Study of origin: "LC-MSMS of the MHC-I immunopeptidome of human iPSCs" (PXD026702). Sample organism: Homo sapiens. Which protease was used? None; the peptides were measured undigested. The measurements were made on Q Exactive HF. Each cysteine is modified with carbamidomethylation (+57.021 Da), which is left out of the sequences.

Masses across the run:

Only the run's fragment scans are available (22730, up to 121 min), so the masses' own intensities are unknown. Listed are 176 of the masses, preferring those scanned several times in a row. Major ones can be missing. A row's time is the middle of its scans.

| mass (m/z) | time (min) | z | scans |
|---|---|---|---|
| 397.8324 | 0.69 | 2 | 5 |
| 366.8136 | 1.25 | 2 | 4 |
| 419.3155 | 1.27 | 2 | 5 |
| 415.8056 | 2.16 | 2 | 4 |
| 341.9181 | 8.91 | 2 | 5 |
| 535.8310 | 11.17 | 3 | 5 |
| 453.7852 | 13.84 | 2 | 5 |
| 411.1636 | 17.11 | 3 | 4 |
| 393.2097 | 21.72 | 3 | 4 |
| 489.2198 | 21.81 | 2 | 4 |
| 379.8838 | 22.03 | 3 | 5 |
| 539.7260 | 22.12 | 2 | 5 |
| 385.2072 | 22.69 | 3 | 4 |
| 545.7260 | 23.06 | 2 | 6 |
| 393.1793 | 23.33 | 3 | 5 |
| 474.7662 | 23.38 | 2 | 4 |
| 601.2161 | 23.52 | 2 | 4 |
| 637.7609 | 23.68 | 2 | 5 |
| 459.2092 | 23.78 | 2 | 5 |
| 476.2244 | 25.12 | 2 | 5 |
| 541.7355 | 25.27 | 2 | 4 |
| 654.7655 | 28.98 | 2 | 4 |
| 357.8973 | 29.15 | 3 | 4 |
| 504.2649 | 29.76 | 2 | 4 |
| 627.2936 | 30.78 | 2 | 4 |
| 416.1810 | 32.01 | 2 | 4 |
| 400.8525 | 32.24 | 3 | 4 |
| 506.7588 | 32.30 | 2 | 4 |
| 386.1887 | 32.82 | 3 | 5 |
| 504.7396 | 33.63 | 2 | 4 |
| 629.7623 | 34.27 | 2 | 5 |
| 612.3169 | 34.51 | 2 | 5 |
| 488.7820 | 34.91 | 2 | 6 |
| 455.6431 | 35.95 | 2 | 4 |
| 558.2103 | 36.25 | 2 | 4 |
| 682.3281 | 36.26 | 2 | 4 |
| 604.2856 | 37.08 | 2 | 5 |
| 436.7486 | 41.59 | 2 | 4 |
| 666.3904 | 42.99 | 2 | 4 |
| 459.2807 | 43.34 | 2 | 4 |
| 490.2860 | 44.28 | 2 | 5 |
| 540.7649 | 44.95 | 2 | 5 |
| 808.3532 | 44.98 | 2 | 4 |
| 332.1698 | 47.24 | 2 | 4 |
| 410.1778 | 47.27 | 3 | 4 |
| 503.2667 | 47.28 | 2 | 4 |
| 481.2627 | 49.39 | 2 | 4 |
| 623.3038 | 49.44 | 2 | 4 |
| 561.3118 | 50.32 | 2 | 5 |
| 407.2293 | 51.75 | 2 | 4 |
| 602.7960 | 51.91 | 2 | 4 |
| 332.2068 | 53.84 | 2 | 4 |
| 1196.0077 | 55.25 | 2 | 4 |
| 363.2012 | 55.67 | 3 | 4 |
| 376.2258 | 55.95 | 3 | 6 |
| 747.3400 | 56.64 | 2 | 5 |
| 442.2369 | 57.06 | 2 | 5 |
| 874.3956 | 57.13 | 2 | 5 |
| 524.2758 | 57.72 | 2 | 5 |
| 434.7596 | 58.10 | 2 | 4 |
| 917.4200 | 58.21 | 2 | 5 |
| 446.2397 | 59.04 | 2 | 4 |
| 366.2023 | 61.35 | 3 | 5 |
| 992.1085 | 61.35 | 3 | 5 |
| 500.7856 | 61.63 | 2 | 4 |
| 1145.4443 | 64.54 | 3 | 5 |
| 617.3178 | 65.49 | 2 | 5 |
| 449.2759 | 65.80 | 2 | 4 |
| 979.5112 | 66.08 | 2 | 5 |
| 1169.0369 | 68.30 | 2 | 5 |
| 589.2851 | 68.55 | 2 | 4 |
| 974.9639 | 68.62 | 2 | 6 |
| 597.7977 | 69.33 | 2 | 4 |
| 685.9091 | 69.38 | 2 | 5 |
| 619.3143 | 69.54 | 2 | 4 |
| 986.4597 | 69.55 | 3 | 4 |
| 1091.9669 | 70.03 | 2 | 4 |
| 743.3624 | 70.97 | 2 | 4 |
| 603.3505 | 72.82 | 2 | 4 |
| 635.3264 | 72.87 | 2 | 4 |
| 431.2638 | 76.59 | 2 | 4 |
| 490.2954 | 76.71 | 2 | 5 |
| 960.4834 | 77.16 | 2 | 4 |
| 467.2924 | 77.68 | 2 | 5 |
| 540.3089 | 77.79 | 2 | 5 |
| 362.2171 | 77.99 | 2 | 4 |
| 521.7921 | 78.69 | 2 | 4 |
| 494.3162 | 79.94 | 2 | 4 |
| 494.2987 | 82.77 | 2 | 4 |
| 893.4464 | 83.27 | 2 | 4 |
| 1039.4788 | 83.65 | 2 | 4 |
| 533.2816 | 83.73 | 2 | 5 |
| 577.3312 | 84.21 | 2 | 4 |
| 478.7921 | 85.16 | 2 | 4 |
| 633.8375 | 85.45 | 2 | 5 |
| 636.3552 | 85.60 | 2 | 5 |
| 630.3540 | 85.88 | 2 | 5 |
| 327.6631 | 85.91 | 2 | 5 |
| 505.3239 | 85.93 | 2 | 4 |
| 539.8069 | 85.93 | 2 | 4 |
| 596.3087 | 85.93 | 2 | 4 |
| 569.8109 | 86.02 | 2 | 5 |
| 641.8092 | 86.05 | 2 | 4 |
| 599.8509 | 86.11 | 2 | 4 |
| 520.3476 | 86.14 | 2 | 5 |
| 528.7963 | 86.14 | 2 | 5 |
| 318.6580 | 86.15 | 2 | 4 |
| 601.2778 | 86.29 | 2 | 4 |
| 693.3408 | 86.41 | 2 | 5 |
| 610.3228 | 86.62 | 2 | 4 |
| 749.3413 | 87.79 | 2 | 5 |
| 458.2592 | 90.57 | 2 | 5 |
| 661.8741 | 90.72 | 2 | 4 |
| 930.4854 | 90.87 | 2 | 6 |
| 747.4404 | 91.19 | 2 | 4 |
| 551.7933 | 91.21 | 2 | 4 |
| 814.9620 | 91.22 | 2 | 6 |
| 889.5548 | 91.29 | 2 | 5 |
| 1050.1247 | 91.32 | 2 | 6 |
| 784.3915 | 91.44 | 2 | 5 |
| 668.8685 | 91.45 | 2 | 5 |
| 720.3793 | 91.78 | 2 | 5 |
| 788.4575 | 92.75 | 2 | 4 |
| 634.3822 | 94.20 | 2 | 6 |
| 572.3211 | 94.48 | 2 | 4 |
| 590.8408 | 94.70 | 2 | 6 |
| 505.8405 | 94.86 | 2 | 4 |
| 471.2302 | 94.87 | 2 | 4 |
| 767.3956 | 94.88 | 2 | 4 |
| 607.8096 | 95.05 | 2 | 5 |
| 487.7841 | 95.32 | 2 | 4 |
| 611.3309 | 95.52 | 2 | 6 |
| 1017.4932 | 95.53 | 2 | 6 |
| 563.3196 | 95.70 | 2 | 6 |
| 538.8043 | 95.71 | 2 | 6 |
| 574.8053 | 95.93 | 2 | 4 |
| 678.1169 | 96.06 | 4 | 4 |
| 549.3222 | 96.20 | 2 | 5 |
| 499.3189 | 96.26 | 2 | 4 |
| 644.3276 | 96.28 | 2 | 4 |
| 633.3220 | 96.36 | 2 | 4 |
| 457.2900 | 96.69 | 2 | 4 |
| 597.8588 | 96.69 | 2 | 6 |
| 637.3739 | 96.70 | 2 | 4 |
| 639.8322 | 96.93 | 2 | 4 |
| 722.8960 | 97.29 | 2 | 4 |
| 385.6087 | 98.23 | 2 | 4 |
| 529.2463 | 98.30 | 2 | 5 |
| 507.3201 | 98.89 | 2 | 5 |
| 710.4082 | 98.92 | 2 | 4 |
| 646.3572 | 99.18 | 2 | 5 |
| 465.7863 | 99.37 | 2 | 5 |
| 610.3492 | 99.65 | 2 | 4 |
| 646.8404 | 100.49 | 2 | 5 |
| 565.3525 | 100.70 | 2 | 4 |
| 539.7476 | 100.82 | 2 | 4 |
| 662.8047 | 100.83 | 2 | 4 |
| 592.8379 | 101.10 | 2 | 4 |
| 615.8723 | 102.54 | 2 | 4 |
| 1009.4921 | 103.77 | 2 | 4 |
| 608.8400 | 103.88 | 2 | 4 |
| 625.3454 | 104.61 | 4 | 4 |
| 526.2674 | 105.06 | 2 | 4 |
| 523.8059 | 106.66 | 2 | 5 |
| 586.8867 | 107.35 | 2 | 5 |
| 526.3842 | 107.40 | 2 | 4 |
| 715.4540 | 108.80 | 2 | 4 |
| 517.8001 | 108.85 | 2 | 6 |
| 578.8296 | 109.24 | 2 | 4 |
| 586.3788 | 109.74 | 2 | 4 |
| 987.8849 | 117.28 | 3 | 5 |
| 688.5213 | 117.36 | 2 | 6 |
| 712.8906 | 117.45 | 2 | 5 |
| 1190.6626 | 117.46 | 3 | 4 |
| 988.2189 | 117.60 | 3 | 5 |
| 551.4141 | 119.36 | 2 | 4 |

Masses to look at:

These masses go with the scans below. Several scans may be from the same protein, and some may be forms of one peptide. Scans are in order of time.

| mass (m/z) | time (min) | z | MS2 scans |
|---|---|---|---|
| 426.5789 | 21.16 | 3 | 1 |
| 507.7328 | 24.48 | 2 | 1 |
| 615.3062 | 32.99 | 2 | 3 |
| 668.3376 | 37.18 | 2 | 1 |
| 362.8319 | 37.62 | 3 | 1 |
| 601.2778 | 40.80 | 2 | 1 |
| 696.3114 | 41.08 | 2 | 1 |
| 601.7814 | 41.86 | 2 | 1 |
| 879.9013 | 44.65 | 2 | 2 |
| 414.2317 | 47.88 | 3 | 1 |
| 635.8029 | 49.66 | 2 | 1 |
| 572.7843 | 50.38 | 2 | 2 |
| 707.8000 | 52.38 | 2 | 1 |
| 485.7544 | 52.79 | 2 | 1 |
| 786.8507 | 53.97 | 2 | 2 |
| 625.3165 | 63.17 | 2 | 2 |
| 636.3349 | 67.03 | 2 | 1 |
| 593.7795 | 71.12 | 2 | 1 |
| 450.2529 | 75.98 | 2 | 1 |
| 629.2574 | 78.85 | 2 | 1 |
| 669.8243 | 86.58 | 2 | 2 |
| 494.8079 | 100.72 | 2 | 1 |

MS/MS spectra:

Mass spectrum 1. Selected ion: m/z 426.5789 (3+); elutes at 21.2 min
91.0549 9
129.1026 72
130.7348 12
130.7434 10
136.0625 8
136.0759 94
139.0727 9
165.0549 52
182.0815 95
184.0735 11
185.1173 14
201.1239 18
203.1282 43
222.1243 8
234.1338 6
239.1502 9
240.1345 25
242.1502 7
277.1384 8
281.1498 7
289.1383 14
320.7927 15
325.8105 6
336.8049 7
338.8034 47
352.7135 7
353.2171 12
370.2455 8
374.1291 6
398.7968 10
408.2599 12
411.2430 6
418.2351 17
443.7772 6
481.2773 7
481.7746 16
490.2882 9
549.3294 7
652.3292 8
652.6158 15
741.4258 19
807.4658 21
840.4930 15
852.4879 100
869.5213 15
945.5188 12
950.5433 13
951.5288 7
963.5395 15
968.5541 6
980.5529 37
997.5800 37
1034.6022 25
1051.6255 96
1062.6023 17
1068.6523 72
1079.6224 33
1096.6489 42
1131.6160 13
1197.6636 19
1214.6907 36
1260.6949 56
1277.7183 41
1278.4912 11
Peaks accounted for: y_1 +Y = 182.0815, y_2 +V = 281.1498, y_5 +DKQ = 652.3292, b_3 +KQL = 370.2455, b_6 +QKD = 741.4258, b_7 +K = 869.5213, b_8 +Q = 997.5800, b_9 +V = 1096.6489, y_9-H2O = 1131.6160, b_2-H2O = 239.1502, b_2-NH3 = 240.1345, b_3-NH3 = 353.2171, b_4-NH3 = 481.2773, b_7-NH3 = 852.4879, b_8-NH3 = 980.5529, b_8-H2O++ = 490.2882, b_9-NH3 = 1079.6224, a_9 = 1068.6523, precursor = 1277.7183, imm(Y) = 136.0759
Best hit: KQLQKDKQVY [very high, 99%]

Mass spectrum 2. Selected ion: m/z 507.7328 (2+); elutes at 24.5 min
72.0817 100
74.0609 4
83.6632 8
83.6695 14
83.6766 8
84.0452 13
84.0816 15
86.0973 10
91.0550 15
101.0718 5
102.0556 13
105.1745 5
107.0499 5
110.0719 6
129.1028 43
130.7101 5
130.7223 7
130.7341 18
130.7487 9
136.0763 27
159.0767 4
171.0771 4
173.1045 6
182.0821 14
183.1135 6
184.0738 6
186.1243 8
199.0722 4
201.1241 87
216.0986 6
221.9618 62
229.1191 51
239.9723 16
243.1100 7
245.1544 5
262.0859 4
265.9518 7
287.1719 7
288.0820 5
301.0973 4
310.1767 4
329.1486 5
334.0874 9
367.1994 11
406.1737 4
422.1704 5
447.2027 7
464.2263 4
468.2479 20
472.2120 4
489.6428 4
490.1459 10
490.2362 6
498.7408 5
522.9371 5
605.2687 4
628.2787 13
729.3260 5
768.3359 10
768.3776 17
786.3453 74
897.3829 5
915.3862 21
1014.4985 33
Peaks accounted for: y_1 +Y = 182.0821, y_2 +K = 310.1767, y_3 +G = 367.1994, y_4 +T = 468.2479, y_5 +C = 628.2787, y_6 +T = 729.3260, y_7 +G = 786.3453, y_8 +E = 915.3862, b_2 +VE = 229.1191, y_7-H2O = 768.3359, y_8-H2O = 897.3829, a_2 = 201.1241, int. GT = 159.0767, int. GK = 186.1243, int. TC = 262.0859, int. TGK = 287.1719, int. CTGK = 447.2027, imm(V) = 72.0817, imm(T) = 74.0609, imm(E-H2O) = 84.0452, imm(K-NH3) = 84.0816, imm(E) = 102.0556, imm(Y) = 136.0763
Best hit: VEGTCTGKY [very high, 99%]

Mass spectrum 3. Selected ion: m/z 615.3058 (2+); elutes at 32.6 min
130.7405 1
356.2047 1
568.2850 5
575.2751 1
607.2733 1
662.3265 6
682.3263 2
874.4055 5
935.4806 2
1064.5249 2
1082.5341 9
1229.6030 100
Peaks accounted for: y_5 = 662.3265, y_7 +PD = 874.4055, b_3 +AQR = 356.2047, b_5 +PD = 568.2850, b_6 +N = 682.3263, b_8 +PR = 935.4806, b_9 +E = 1064.5249, precursor = 1229.6030
Best hit: AQRPDNPREF [very high, 99%]

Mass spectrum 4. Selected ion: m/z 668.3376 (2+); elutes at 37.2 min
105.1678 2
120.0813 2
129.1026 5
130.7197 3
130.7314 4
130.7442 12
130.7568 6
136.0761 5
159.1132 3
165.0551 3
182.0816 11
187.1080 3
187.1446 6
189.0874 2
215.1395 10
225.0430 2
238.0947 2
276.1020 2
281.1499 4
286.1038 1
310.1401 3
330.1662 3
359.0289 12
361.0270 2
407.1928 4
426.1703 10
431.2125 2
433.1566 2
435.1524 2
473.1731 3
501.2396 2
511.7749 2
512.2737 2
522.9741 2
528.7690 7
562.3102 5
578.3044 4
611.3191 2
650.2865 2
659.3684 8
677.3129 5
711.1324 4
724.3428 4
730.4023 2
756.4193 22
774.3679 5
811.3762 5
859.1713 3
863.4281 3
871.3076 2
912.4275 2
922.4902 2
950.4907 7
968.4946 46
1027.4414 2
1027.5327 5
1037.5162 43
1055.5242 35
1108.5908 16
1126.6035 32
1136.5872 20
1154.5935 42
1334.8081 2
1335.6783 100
Peaks accounted for: y_1 +Y = 182.0816, y_2 +V = 281.1499, y_6 = 677.3129, y_7 +P = 774.3679, b_5 = 562.3102, b_6 +P = 659.3684, b_7 +P = 756.4193, b_9 +PD = 968.4946, b_10 +S = 1055.5242, b_11 +V = 1154.5935, b_9-H2O = 950.4907, b_10-H2O = 1037.5162, b_11-H2O = 1136.5872, a_10 = 1027.5327, a_11 = 1126.6035, precursor = 1335.6783, int. SV-CO = 159.1132, int. SV = 187.1080, int. PPD = 310.1401, int. PPPD = 407.1928, imm(Y) = 136.0761
Best hit: RKYGGPPPDSVY [very high, 99%]

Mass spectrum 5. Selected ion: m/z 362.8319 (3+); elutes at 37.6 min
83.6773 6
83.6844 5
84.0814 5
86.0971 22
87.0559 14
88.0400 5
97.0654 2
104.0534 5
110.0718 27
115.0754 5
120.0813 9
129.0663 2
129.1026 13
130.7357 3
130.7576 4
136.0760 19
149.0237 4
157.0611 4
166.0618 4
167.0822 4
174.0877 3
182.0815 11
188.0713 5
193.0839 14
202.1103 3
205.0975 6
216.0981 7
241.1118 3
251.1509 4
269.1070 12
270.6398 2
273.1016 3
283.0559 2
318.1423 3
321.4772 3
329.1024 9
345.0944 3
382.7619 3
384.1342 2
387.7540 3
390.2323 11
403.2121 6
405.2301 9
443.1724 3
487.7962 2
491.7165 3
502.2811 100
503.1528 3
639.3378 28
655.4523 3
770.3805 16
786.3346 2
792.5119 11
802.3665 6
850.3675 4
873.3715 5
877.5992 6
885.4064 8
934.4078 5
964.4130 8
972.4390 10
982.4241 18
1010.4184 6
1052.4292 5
Peaks accounted for: y_3 +MRV = 405.2301, y_4 +P = 502.2811, y_5 +H = 639.3378, y_6 +M = 770.3805, y_7 +D = 885.4064, y_8 +S = 972.4390, a_1 = 87.0559, a_2 = 174.0877, int. MH-CO = 241.1118, int. MH = 269.1070, int. DMH = 384.1342, imm(D) = 88.0400, imm(M) = 104.0534, imm(H) = 110.0718
Best hit: NSDMHPMRV [very high, 99%]

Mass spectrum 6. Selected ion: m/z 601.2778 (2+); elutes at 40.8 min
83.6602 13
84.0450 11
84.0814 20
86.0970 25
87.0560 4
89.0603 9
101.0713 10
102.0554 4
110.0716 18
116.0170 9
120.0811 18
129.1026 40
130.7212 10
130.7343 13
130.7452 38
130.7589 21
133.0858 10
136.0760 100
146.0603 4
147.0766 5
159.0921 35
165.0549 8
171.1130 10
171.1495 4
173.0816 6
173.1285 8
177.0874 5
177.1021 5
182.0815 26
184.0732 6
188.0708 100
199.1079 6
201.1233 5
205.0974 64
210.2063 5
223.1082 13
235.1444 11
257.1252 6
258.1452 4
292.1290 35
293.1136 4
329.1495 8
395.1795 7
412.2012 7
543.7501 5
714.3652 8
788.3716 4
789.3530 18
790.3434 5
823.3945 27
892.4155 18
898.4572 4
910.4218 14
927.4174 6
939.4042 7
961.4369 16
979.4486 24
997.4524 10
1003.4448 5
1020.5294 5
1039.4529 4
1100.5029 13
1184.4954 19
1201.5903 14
Peaks accounted for: y_1 +W = 205.0974, y_2 +S = 292.1290, y_9 = 1003.4448, y_10 +P = 1100.5029, b_2 +TP = 199.1079, b_8 = 823.3945, b_8++ = 412.2012, b_9 +S = 910.4218, b_10 +S = 997.4524, b_9-H2O = 892.4155, b_10-H2O = 979.4486, a_2 = 171.1130, imm(E-H2O) = 84.0450, imm(E) = 102.0554, imm(H) = 110.0716, imm(W) = 159.0921
Best hit: TPVTHGTESSW [very high, 99%]

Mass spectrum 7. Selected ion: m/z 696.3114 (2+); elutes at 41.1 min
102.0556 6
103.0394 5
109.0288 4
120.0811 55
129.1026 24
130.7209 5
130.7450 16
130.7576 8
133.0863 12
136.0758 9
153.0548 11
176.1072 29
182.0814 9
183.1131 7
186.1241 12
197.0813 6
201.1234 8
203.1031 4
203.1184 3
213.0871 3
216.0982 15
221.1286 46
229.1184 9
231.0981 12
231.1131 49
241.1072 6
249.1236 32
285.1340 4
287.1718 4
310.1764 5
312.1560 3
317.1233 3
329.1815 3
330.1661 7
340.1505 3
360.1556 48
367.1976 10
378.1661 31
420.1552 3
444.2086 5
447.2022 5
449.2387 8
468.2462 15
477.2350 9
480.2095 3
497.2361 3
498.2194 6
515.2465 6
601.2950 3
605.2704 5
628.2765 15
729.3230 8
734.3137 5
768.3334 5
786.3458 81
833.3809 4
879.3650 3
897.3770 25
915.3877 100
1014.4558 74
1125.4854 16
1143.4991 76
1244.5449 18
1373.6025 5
Compared with scan 2, the neutral mass is about 377.16 Da heavier. Shared peaks include that scan's y_1, y_2, y_3, y_4, y_5, y_6, y_7 and y_8.
Peaks accounted for: y_1 +Y = 182.0814, y_2 +K = 310.1764, y_3 +G = 367.1976, y_4 +T = 468.2462, y_5 +C = 628.2765, y_6 +T = 729.3230, y_7 +G = 786.3458, y_8 +E = 915.3877, y_9 +V = 1014.4558, y_10 +E = 1143.4991, y_11 +T = 1244.5449, b_2 +FT = 249.1236, b_3 +E = 378.1661, b_4 +V = 477.2350, y_7-H2O = 768.3334, y_8-H2O = 897.3770, y_10-H2O = 1125.4854, b_2-H2O = 231.1131, b_3-H2O = 360.1556, a_2 = 221.1286, a_4 = 449.2387, int. GK = 186.1241, int. EV-CO = 201.1234, int. TE-CO = 203.1031, int. TE-H2O = 213.0871, int. EV = 229.1184, int. TE = 231.0981, int. TGK = 287.1718, int. TEV-H2O = 312.1560, int. TEV = 330.1661, int. GTCT = 420.1552, int. CTGK = 447.2022, imm(E) = 102.0556, imm(F) = 120.0811, imm(Y) = 136.0758
Best hit: FTEVEGTCTGKY [very high, 99%]

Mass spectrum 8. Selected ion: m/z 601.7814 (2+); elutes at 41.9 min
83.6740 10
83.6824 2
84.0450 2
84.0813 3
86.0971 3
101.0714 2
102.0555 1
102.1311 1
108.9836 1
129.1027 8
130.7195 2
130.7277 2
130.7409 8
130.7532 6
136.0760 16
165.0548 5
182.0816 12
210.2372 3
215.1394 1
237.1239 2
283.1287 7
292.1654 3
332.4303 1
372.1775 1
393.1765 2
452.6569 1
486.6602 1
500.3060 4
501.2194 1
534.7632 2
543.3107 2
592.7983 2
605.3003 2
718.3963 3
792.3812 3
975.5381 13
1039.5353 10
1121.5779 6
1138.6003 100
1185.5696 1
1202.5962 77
Peaks accounted for: y_1 +Y = 182.0816, y_2 +T = 283.1287, b_2 +YK = 292.1654, b_6 = 792.3812, y_3-H2O = 393.1765, imm(E-H2O) = 84.0450, imm(K-NH3) = 84.0813, imm(L/I) = 86.0971, imm(Q) = 101.0714, imm(E) = 102.0555, imm(Y) = 136.0760
Best hit: YKEELEQTY [high, 90%]

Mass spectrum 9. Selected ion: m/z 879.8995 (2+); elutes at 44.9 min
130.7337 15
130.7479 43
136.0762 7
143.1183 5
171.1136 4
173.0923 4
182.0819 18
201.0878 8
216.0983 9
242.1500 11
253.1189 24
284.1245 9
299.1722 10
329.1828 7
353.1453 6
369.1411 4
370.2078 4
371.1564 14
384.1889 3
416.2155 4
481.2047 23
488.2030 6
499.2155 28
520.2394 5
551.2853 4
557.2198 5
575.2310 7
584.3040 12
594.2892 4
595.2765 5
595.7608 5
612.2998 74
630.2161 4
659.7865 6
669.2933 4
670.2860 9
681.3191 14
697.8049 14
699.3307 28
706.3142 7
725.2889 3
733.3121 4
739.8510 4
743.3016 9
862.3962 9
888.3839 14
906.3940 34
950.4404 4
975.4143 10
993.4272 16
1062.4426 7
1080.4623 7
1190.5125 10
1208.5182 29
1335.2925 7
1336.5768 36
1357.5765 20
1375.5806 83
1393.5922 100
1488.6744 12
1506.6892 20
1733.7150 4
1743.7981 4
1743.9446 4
Peaks accounted for: y_1 +Y = 182.0819, y_2 +A = 253.1189, y_5 +QGL = 551.2853, b_2 +EA = 201.0878, b_6 = 706.3142, b_8 +EA = 906.3940, b_9 +S = 993.4272, b_10 +S = 1080.4623, b_11 +Q = 1208.5182, b_12 +Q = 1336.5768, b_13 +G = 1393.5922, b_14 +L = 1506.6892, b_4-H2O = 369.1411, b_8-H2O = 888.3839, b_9-H2O = 975.4143, b_10-H2O = 1062.4426, b_11-H2O = 1190.5125, b_11-H2O++ = 595.7608, b_12-H2O++ = 659.7865, b_13-H2O = 1375.5806, b_14-H2O = 1488.6744, a_2 = 173.0923, int. GL-CO = 143.1183, int. GL = 171.1136, int. SQ = 216.0983, int. GLA = 242.1500, int. QGL = 299.1722, int. QGLA = 370.2078, imm(Y) = 136.0762
Best hit: EAADYREASSQQGLAY [very high, 99%]

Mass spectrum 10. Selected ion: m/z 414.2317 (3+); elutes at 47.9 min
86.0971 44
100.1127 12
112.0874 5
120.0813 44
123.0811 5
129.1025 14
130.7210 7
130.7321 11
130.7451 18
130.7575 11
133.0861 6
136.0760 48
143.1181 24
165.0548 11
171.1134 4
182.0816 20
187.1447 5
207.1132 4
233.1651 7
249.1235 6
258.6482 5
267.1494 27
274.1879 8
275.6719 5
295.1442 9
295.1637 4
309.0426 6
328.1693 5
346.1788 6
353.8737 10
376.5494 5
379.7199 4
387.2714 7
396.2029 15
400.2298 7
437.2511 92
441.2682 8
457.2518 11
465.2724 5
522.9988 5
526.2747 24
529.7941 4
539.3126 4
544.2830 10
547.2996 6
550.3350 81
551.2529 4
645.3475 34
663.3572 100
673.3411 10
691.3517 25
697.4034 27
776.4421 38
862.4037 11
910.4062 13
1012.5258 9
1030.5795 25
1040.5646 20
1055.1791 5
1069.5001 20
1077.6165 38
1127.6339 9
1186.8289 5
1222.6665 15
Peaks accounted for: y_1 +Y = 182.0816, y_3 +VR = 437.2511, y_4 +I = 550.3350, y_4++ = 275.6719, y_5 +F = 697.4034, b_3 +RKD = 400.2298, b_4 +G = 457.2518, b_5 +S = 544.2830, b_6 +F = 691.3517, b_6++ = 346.1788, b_5-H2O = 526.2747, b_6-H2O = 673.3411, a_6 = 663.3572, imm(L/I) = 86.0971, imm(R-NH3) = 112.0874, imm(F) = 120.0813, imm(Y) = 136.0760
Best hit: RKDGSFIVRY [very high, 99%]

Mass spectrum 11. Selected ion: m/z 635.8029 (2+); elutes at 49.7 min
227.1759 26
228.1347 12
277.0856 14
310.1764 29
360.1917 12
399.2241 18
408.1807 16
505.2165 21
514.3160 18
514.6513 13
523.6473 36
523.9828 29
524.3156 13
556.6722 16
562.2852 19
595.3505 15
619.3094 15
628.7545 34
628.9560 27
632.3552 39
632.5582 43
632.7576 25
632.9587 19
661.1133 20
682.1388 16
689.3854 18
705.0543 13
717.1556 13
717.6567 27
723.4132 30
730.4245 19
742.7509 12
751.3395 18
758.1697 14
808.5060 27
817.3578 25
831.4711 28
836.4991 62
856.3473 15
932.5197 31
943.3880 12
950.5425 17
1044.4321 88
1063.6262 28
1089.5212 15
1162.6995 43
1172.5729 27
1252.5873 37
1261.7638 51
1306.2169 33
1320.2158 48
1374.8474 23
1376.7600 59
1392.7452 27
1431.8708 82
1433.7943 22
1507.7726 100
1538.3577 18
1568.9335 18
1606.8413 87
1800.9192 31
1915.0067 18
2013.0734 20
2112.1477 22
Peaks accounted for: y_7 = 856.3473, y_8 +S = 943.3880, y_9 +T = 1044.4321, b_2 +LL = 227.1759, b_10 = 1089.5212
Best hit: LLTSDDMKNAY [high, 90%]

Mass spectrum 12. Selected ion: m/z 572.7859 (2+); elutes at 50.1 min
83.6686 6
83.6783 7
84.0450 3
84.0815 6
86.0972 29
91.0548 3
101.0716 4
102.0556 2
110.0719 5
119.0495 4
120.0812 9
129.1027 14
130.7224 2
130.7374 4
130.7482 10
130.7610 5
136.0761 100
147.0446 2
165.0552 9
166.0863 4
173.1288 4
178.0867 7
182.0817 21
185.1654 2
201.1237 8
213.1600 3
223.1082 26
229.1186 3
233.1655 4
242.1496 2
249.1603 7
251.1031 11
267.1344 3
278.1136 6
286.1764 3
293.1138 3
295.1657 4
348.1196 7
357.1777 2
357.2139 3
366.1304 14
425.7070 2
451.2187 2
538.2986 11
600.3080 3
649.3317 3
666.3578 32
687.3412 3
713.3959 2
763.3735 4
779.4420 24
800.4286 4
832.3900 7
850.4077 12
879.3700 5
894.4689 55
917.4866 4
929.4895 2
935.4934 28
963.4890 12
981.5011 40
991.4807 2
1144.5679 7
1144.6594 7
Peaks accounted for: y_1 +Y = 182.0817, y_2 +L = 295.1657, y_4 +RS = 538.2986, y_5 +Q = 666.3578, y_6 +I = 779.4420, y_7 +D = 894.4689, y_8 +S = 981.5011, b_2 +YS = 251.1031, b_3 +D = 366.1304, b_6 +IQR = 763.3735, b_7 +S = 850.4077, b_7++ = 425.7070, b_8 +L = 963.4890, y_5-NH3 = 649.3317, b_3-H2O = 348.1196, b_7-H2O = 832.3900, a_2 = 223.1082, a_8 = 935.4934, precursor = 1144.5679, int. SL-CO = 173.1288, int. SL = 201.1237, int. DI = 229.1186, int. IQ = 242.1496, int. DIQ = 357.1777, imm(Q-NH3) = 84.0450, imm(L/I) = 86.0972, imm(Q) = 101.0716, imm(Y) = 136.0761
Best hit: YSDIQRSLY [very high, 99%]

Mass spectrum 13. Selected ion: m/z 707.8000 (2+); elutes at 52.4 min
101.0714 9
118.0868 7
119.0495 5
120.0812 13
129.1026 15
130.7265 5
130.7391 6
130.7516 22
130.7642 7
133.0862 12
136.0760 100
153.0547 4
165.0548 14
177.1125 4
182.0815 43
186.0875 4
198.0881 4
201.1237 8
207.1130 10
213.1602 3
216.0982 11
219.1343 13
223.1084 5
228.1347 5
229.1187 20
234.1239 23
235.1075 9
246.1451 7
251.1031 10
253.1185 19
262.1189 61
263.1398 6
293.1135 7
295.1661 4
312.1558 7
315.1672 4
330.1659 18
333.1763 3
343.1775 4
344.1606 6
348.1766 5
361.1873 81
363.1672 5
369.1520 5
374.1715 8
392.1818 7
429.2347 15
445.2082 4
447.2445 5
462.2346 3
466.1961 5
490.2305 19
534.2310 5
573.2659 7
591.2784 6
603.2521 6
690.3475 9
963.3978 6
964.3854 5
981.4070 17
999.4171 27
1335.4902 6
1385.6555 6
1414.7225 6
Peaks accounted for: y_1 +Y = 182.0815, y_2 +A = 253.1185, b_2 +YS = 251.1031, b_4 +SQ = 466.1961, b_10 = 999.4171, y_2-H2O = 235.1075, b_10-H2O = 981.4070, a_2 = 223.1084, int. FGG = 262.1189, int. SQF = 363.1672, imm(Q) = 101.0714, imm(F) = 120.0812, imm(Y) = 136.0760
Best hit: YSSQFGGGSQYAY [high, 90%]

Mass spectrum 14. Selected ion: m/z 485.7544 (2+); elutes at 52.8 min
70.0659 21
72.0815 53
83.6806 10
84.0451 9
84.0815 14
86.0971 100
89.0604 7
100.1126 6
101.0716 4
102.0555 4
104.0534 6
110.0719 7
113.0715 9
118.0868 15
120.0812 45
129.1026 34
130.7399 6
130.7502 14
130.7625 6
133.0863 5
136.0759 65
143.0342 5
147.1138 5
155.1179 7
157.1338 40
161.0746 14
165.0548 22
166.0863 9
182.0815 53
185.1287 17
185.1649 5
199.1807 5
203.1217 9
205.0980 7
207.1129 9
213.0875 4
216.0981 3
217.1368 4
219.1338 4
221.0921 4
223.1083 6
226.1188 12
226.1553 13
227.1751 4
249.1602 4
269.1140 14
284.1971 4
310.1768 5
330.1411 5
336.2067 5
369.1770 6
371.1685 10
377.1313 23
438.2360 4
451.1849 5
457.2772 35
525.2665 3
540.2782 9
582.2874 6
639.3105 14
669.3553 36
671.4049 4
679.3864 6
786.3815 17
Peaks accounted for: y_1 +Y = 182.0815, y_2 +K = 310.1768, y_3 +Q = 438.2360, y_4 +S = 525.2665, y_5 +G = 582.2874, y_6 +G = 639.3105, y_7 +F = 786.3815, b_2 +AL = 185.1287, a_2 = 157.1338, int. FG = 205.0980, int. SQ = 216.0981, int. GGSQ = 330.1411, imm(Q-NH3) = 84.0451, imm(K-NH3) = 84.0815, imm(L/I) = 86.0971, imm(Q) = 101.0716, imm(F) = 120.0812, imm(Y) = 136.0759
Best hit: ALFGGSQKY [very high, 99%]

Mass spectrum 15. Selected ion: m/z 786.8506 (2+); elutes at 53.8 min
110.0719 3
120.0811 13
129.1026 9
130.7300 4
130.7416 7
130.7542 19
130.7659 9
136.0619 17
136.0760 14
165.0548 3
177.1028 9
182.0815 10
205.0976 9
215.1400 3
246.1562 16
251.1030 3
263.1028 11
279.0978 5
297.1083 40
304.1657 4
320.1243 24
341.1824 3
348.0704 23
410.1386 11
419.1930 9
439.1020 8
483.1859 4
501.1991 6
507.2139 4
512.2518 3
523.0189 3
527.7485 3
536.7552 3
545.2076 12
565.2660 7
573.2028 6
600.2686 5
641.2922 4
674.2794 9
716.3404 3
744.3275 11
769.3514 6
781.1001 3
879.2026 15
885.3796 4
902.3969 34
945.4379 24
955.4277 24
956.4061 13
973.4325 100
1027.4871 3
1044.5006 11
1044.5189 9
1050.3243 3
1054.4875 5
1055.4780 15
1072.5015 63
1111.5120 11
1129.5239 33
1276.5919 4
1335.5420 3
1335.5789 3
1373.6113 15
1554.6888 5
Peaks accounted for: y_1 +Y = 182.0815, y_2 +D = 297.1083, y_4 +GF = 501.1991, y_5 +V = 600.2686, b_6 = 744.3275, b_8 +SA = 902.3969, b_9 +A = 973.4325, b_10 +V = 1072.5015, b_10++ = 536.7552, b_11 +G = 1129.5239, b_11++ = 565.2660, b_12 +F = 1276.5919, y_2-H2O = 279.0978, y_4-H2O = 483.1859, b_9-H2O = 955.4277, b_9-NH3 = 956.4061, b_10-H2O = 1054.4875, b_10-NH3 = 1055.4780, b_10-H2O++ = 527.7485, b_11-H2O = 1111.5120, b_13-H2O = 1373.6113, a_9 = 945.4379, a_10 = 1044.5006, int. GF-CO = 177.1028, int. GF = 205.0976, int. FD = 263.1028, int. VGF = 304.1657, int. GFD = 320.1243, int. VGFD = 419.1930, imm(F) = 120.0811, imm(Y) = 136.0760
Best hit: QSERQDSAAVGFDY [very high, 99%]

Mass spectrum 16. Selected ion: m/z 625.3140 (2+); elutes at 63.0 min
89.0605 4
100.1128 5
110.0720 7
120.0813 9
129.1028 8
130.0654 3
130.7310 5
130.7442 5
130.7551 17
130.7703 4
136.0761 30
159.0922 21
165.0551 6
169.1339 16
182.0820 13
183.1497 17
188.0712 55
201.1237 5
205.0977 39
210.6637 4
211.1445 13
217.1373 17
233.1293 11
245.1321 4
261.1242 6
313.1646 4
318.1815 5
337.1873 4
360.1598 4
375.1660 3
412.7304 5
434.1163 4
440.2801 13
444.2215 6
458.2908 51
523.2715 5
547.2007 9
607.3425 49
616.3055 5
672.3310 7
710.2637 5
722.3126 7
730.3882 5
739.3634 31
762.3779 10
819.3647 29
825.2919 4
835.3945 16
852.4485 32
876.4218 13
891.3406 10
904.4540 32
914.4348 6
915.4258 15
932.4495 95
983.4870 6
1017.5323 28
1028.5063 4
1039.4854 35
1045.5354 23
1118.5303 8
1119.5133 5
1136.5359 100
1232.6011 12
Peaks accounted for: y_1 +W = 205.0977, y_2 +I = 318.1815, y_6 = 762.3779, y_7 +N = 876.4218, y_8 +Y = 1039.4854, y_9 +P = 1136.5359, b_2 +LP = 211.1445, b_6 = 730.3882, b_8 +SD = 932.4495, b_9 +I = 1045.5354, b_9++ = 523.2715, y_9-H2O = 1118.5303, y_9-NH3 = 1119.5133, b_8-H2O = 914.4348, b_8-NH3 = 915.4258, b_9-NH3 = 1028.5063, a_2 = 183.1497, a_8 = 904.4540, a_9 = 1017.5323, precursor-H2O++ = 616.3055, int. PY-CO = 233.1293, int. PY = 261.1242, int. PYN = 375.1660, int. NNKS = 444.2215, imm(Y) = 136.0761, imm(W) = 159.0922
Best hit: LPYNNKSDIW [very high, 99%]

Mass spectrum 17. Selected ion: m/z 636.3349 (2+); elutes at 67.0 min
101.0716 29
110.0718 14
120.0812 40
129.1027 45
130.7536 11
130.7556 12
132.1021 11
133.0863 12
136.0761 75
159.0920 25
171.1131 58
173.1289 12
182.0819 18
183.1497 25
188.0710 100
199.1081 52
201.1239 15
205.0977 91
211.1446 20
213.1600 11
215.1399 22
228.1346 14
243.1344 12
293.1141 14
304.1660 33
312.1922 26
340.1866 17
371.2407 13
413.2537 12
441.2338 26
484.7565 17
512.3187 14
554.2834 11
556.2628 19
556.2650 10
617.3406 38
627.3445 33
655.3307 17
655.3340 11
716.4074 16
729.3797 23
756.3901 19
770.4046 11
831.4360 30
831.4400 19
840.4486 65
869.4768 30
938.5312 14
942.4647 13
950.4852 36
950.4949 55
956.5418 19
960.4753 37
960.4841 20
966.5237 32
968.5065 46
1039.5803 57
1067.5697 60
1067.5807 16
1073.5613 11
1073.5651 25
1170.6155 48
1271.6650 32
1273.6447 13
Peaks accounted for: y_1 +W = 205.0977, y_2 +V = 304.1660, y_5 +GKQ = 617.3406, y_6 +V = 716.4074, y_7 +D = 831.4360, y_8 +E = 960.4753, y_9 +L = 1073.5613, y_10 +P = 1170.6155, b_2 +TP = 199.1081, b_3 +L = 312.1922, b_4 +E = 441.2338, b_5 +D = 556.2628, b_6 +V = 655.3307, b_8 +GK = 840.4486, b_9 +Q = 968.5065, b_9++ = 484.7565, b_10 +V = 1067.5697, y_8-H2O = 942.4647, b_9-H2O = 950.4949, a_2 = 171.1131, a_10 = 1039.5803, precursor = 1271.6650, int. PL-CO = 183.1497, int. PL = 211.1446, int. LE-CO = 215.1399, int. QV = 228.1346, int. LE = 243.1344, int. PLE = 340.1866, int. VGKQ = 413.2537, int. PLEDV = 554.2834, imm(Q) = 101.0716, imm(W) = 159.0920
Best hit: TPLEDVGKQVW [very high, 99%]

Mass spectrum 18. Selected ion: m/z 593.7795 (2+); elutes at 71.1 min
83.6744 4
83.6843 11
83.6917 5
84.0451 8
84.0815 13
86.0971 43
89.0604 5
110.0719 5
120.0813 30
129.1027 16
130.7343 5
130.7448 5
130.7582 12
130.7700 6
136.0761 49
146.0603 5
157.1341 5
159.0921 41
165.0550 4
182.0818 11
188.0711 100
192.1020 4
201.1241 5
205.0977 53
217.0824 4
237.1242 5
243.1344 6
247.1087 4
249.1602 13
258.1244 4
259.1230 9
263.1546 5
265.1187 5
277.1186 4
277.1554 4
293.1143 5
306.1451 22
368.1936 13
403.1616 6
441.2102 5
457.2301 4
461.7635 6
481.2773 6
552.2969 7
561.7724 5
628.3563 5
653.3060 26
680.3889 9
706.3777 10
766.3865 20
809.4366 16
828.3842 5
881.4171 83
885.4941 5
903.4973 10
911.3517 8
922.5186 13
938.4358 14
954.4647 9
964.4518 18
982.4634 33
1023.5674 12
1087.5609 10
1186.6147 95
Peaks accounted for: y_2 +TW = 306.1451, b_2 +FG = 205.0977, b_5 +RYE = 653.3060, b_6 +L = 766.3865, b_7 +D = 881.4171, b_7++ = 441.2102, b_8 +T = 982.4634, y_3-H2O = 403.1616, b_8-H2O = 964.4518, a_8 = 954.4647, int. DT = 217.0824, int. EL = 243.1344, int. YE = 293.1143, imm(E-H2O) = 84.0451, imm(L/I) = 86.0971, imm(F) = 120.0813, imm(Y) = 136.0761, imm(W) = 159.0921
Best hit: FGRYELDTW [very high, 99%]
Likely interfering peptide: YTLEKMFRV, charge 2, m/z 593.82; its peaks: b_2 = 265.1187, y_4 = 552.2969, y_5 = 680.3889, y_6 = 809.4366, y_7 = 922.5186, y_8 = 1023.5674

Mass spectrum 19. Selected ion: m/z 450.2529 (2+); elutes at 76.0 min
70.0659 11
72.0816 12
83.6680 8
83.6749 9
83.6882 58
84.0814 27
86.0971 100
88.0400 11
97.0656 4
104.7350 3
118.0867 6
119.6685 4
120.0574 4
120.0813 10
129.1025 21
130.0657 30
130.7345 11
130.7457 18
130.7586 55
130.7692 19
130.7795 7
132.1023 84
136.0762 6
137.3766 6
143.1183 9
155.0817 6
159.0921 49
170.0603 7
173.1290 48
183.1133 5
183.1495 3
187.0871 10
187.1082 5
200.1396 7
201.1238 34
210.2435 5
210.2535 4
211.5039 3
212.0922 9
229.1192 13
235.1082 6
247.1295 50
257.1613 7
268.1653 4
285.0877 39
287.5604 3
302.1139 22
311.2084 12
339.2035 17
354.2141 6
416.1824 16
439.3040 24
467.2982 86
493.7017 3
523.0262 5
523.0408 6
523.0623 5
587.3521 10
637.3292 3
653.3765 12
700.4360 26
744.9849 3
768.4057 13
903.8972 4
Peaks accounted for: y_1 +L = 132.1023, y_2 +D = 247.1295, b_2 +KA = 200.1396, b_3 +G = 257.1613, b_4 +P = 354.2141, b_5 +I = 467.2982, b_6 +W = 653.3765, b_7 +D = 768.4057, y_2-H2O = 229.1192, b_2-NH3 = 183.1133, a_5 = 439.3040, int. GPI = 268.1653, int. AGPI = 339.2035, imm(P) = 70.0659, imm(K-NH3) = 84.0814, imm(L/I) = 86.0971, imm(D) = 88.0400, imm(W) = 159.0921
Best hit: KAGPIWDL [very high, 99%]

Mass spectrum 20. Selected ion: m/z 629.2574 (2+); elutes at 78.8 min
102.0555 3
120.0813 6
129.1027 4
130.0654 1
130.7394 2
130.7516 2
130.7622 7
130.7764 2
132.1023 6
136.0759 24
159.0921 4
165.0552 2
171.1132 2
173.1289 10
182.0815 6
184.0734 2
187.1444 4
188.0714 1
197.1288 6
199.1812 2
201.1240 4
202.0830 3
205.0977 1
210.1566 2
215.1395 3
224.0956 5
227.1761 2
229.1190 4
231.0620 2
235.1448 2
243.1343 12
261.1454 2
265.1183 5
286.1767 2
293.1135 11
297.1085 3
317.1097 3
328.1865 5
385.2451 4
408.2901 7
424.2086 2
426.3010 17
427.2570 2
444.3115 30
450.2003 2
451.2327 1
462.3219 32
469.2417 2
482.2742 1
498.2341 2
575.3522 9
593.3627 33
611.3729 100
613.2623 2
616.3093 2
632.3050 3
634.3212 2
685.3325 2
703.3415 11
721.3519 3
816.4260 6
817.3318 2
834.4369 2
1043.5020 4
Peaks accounted for: y_1 +Y = 182.0815, y_2 +D = 297.1085, b_2 +NS = 202.0830, b_3 +D = 317.1097, b_2-H2O = 184.0734, imm(F) = 120.0813, imm(Y) = 136.0759, imm(W) = 159.0921
Best hit: NSDFPVWDDY [moderate, 70%]; else something else [very low, 30%]

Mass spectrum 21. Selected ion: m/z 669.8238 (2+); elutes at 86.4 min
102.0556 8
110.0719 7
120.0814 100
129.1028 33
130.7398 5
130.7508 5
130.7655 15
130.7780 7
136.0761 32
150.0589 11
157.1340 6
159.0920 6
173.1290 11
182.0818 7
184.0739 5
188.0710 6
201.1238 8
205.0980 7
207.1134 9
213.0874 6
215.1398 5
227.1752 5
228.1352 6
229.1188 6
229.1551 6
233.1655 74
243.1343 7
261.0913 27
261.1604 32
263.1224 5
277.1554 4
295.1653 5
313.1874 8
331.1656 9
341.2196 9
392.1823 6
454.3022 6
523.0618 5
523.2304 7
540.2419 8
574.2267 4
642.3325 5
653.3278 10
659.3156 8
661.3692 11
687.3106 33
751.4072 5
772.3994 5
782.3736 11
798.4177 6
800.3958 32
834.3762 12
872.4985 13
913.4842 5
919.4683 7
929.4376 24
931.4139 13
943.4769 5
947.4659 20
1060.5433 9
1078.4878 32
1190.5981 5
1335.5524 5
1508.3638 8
Peaks accounted for: y_1 +M = 150.0589, y_3 +IE = 392.1823, y_5 +HL = 642.3325, y_8 +SSD = 931.4139, y_9 +F = 1078.4878, b_2 +FL = 261.1604, b_7 = 834.3762, b_8 +L = 947.4659, b_9 +I = 1060.5433, y_2-H2O = 261.0913, b_8-H2O = 929.4376, a_2 = 233.1655, a_8 = 919.4683, int. IE-CO = 215.1398, int. LI = 227.1752, int. IE = 243.1343, imm(E) = 102.0556, imm(H) = 110.0719, imm(F) = 120.0814
Best hit: FLFSSDHLIEM [very high, 99%]

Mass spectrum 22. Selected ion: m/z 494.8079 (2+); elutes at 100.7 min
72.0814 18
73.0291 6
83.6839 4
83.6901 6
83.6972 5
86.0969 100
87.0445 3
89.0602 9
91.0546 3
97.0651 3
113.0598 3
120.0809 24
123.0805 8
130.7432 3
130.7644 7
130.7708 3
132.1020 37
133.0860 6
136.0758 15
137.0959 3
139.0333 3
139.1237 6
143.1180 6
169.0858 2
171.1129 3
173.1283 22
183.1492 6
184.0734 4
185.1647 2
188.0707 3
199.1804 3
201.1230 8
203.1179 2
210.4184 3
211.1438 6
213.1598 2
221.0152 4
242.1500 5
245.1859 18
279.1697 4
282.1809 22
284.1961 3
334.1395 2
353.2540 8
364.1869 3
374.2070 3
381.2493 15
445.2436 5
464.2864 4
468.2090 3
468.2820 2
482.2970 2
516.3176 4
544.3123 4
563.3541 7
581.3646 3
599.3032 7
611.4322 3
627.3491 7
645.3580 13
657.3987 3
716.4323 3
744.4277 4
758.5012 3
Peaks accounted for: y_1 +I = 132.1020, y_2 +L = 245.1859, b_2 +SL = 201.1230, b_3 +Y = 364.1869, b_6 +PIA = 645.3580, b_7 +V = 744.4277, b_6-H2O = 627.3491, a_2 = 173.1283, a_7 = 716.4323, int. AV-CO = 143.1180, int. AV = 171.1129, int. PI-CO = 183.1492, int. VL-CO = 185.1647, int. PI = 211.1438, int. VL = 213.1598, int. PIA = 282.1809, int. IAV = 284.1961, int. LYP = 374.2070, int. PIAV = 381.2493, int. YPIA = 445.2436, imm(V) = 72.0814, imm(L/I) = 86.0969, imm(Y) = 136.0758
Best hit: SLYPIAVLI [high, 95%]

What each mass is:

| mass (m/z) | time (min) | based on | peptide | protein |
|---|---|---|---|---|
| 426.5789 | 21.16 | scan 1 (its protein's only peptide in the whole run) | KQLQKDKQVY | GNAS (rests on one peptide) |
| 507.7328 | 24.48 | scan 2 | VEGTCTGKY | POLR2G |
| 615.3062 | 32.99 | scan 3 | AQRPDNPREF | DBN1 |
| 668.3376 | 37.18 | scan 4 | RKYGGPPPDSVY | HNRNPR (or a close relative) |
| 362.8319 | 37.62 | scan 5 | NSDMHPMRV | STK26 |
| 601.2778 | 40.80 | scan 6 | TPVTHGTESSW | LARP4 |
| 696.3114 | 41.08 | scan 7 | FTEVEGTCTGKY | POLR2G |
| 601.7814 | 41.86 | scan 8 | YKEELEQTY | LMNB1 |
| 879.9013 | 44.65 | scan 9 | EAADYREASSQQGLAY | CTTN |
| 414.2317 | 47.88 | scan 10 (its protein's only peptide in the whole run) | RKDGSFIVRY | POGLUT2 (rests on one peptide) |
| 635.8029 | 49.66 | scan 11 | LLTSDDMKNAY | FASTKD2 |
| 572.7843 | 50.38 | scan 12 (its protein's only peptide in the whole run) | YSDIQRSLY | PDGFRA (rests on one peptide) |
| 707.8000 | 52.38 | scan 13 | YSSQFGGGSQYAY | EIF3D |
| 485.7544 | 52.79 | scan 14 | ALFGGSQKY | MCM8 |
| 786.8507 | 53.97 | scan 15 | QSERQDSAAVGFDY | CTTN |
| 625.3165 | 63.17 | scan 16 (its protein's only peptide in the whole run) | LPYNNKSDIW | NEK3 (rests on one peptide) |
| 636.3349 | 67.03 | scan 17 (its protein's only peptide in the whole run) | TPLEDVGKQVW | METTL22 (rests on one peptide) |
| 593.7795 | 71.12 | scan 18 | FGRYELDTW | KAT7 |
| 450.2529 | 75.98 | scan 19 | KAGPIWDL | HNRNPR (or a close relative) |
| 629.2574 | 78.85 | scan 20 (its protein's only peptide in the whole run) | NSDFPVWDDY (uncertain) | NPY5R, if the peptide is right (rests on one peptide) |
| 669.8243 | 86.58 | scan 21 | FLFSSDHLIEM | MYO1B |
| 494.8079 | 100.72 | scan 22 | SLYPIAVLI | PPP2R1A (or a close relative) |

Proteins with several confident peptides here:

- Scans 2 and 7: 2 peptides of DNA-directed RNA polymerase II subunit RPB7 (POLR2G, P62487). These scans cover residues 31-42 of its 172 residues.
- Scans 4 and 19: 2 peptides of Heterogeneous nuclear ribonucleoprotein R (HNRNPR, O43390). These scans cover residues 145-156 and 187-194 of its 633 residues. Each could also come from a close relative.
- Scans 9 and 15: 2 peptides of Src substrate cortactin (CTTN, Q14247). These scans cover residues 276-289 and 449-464 of its 550 residues.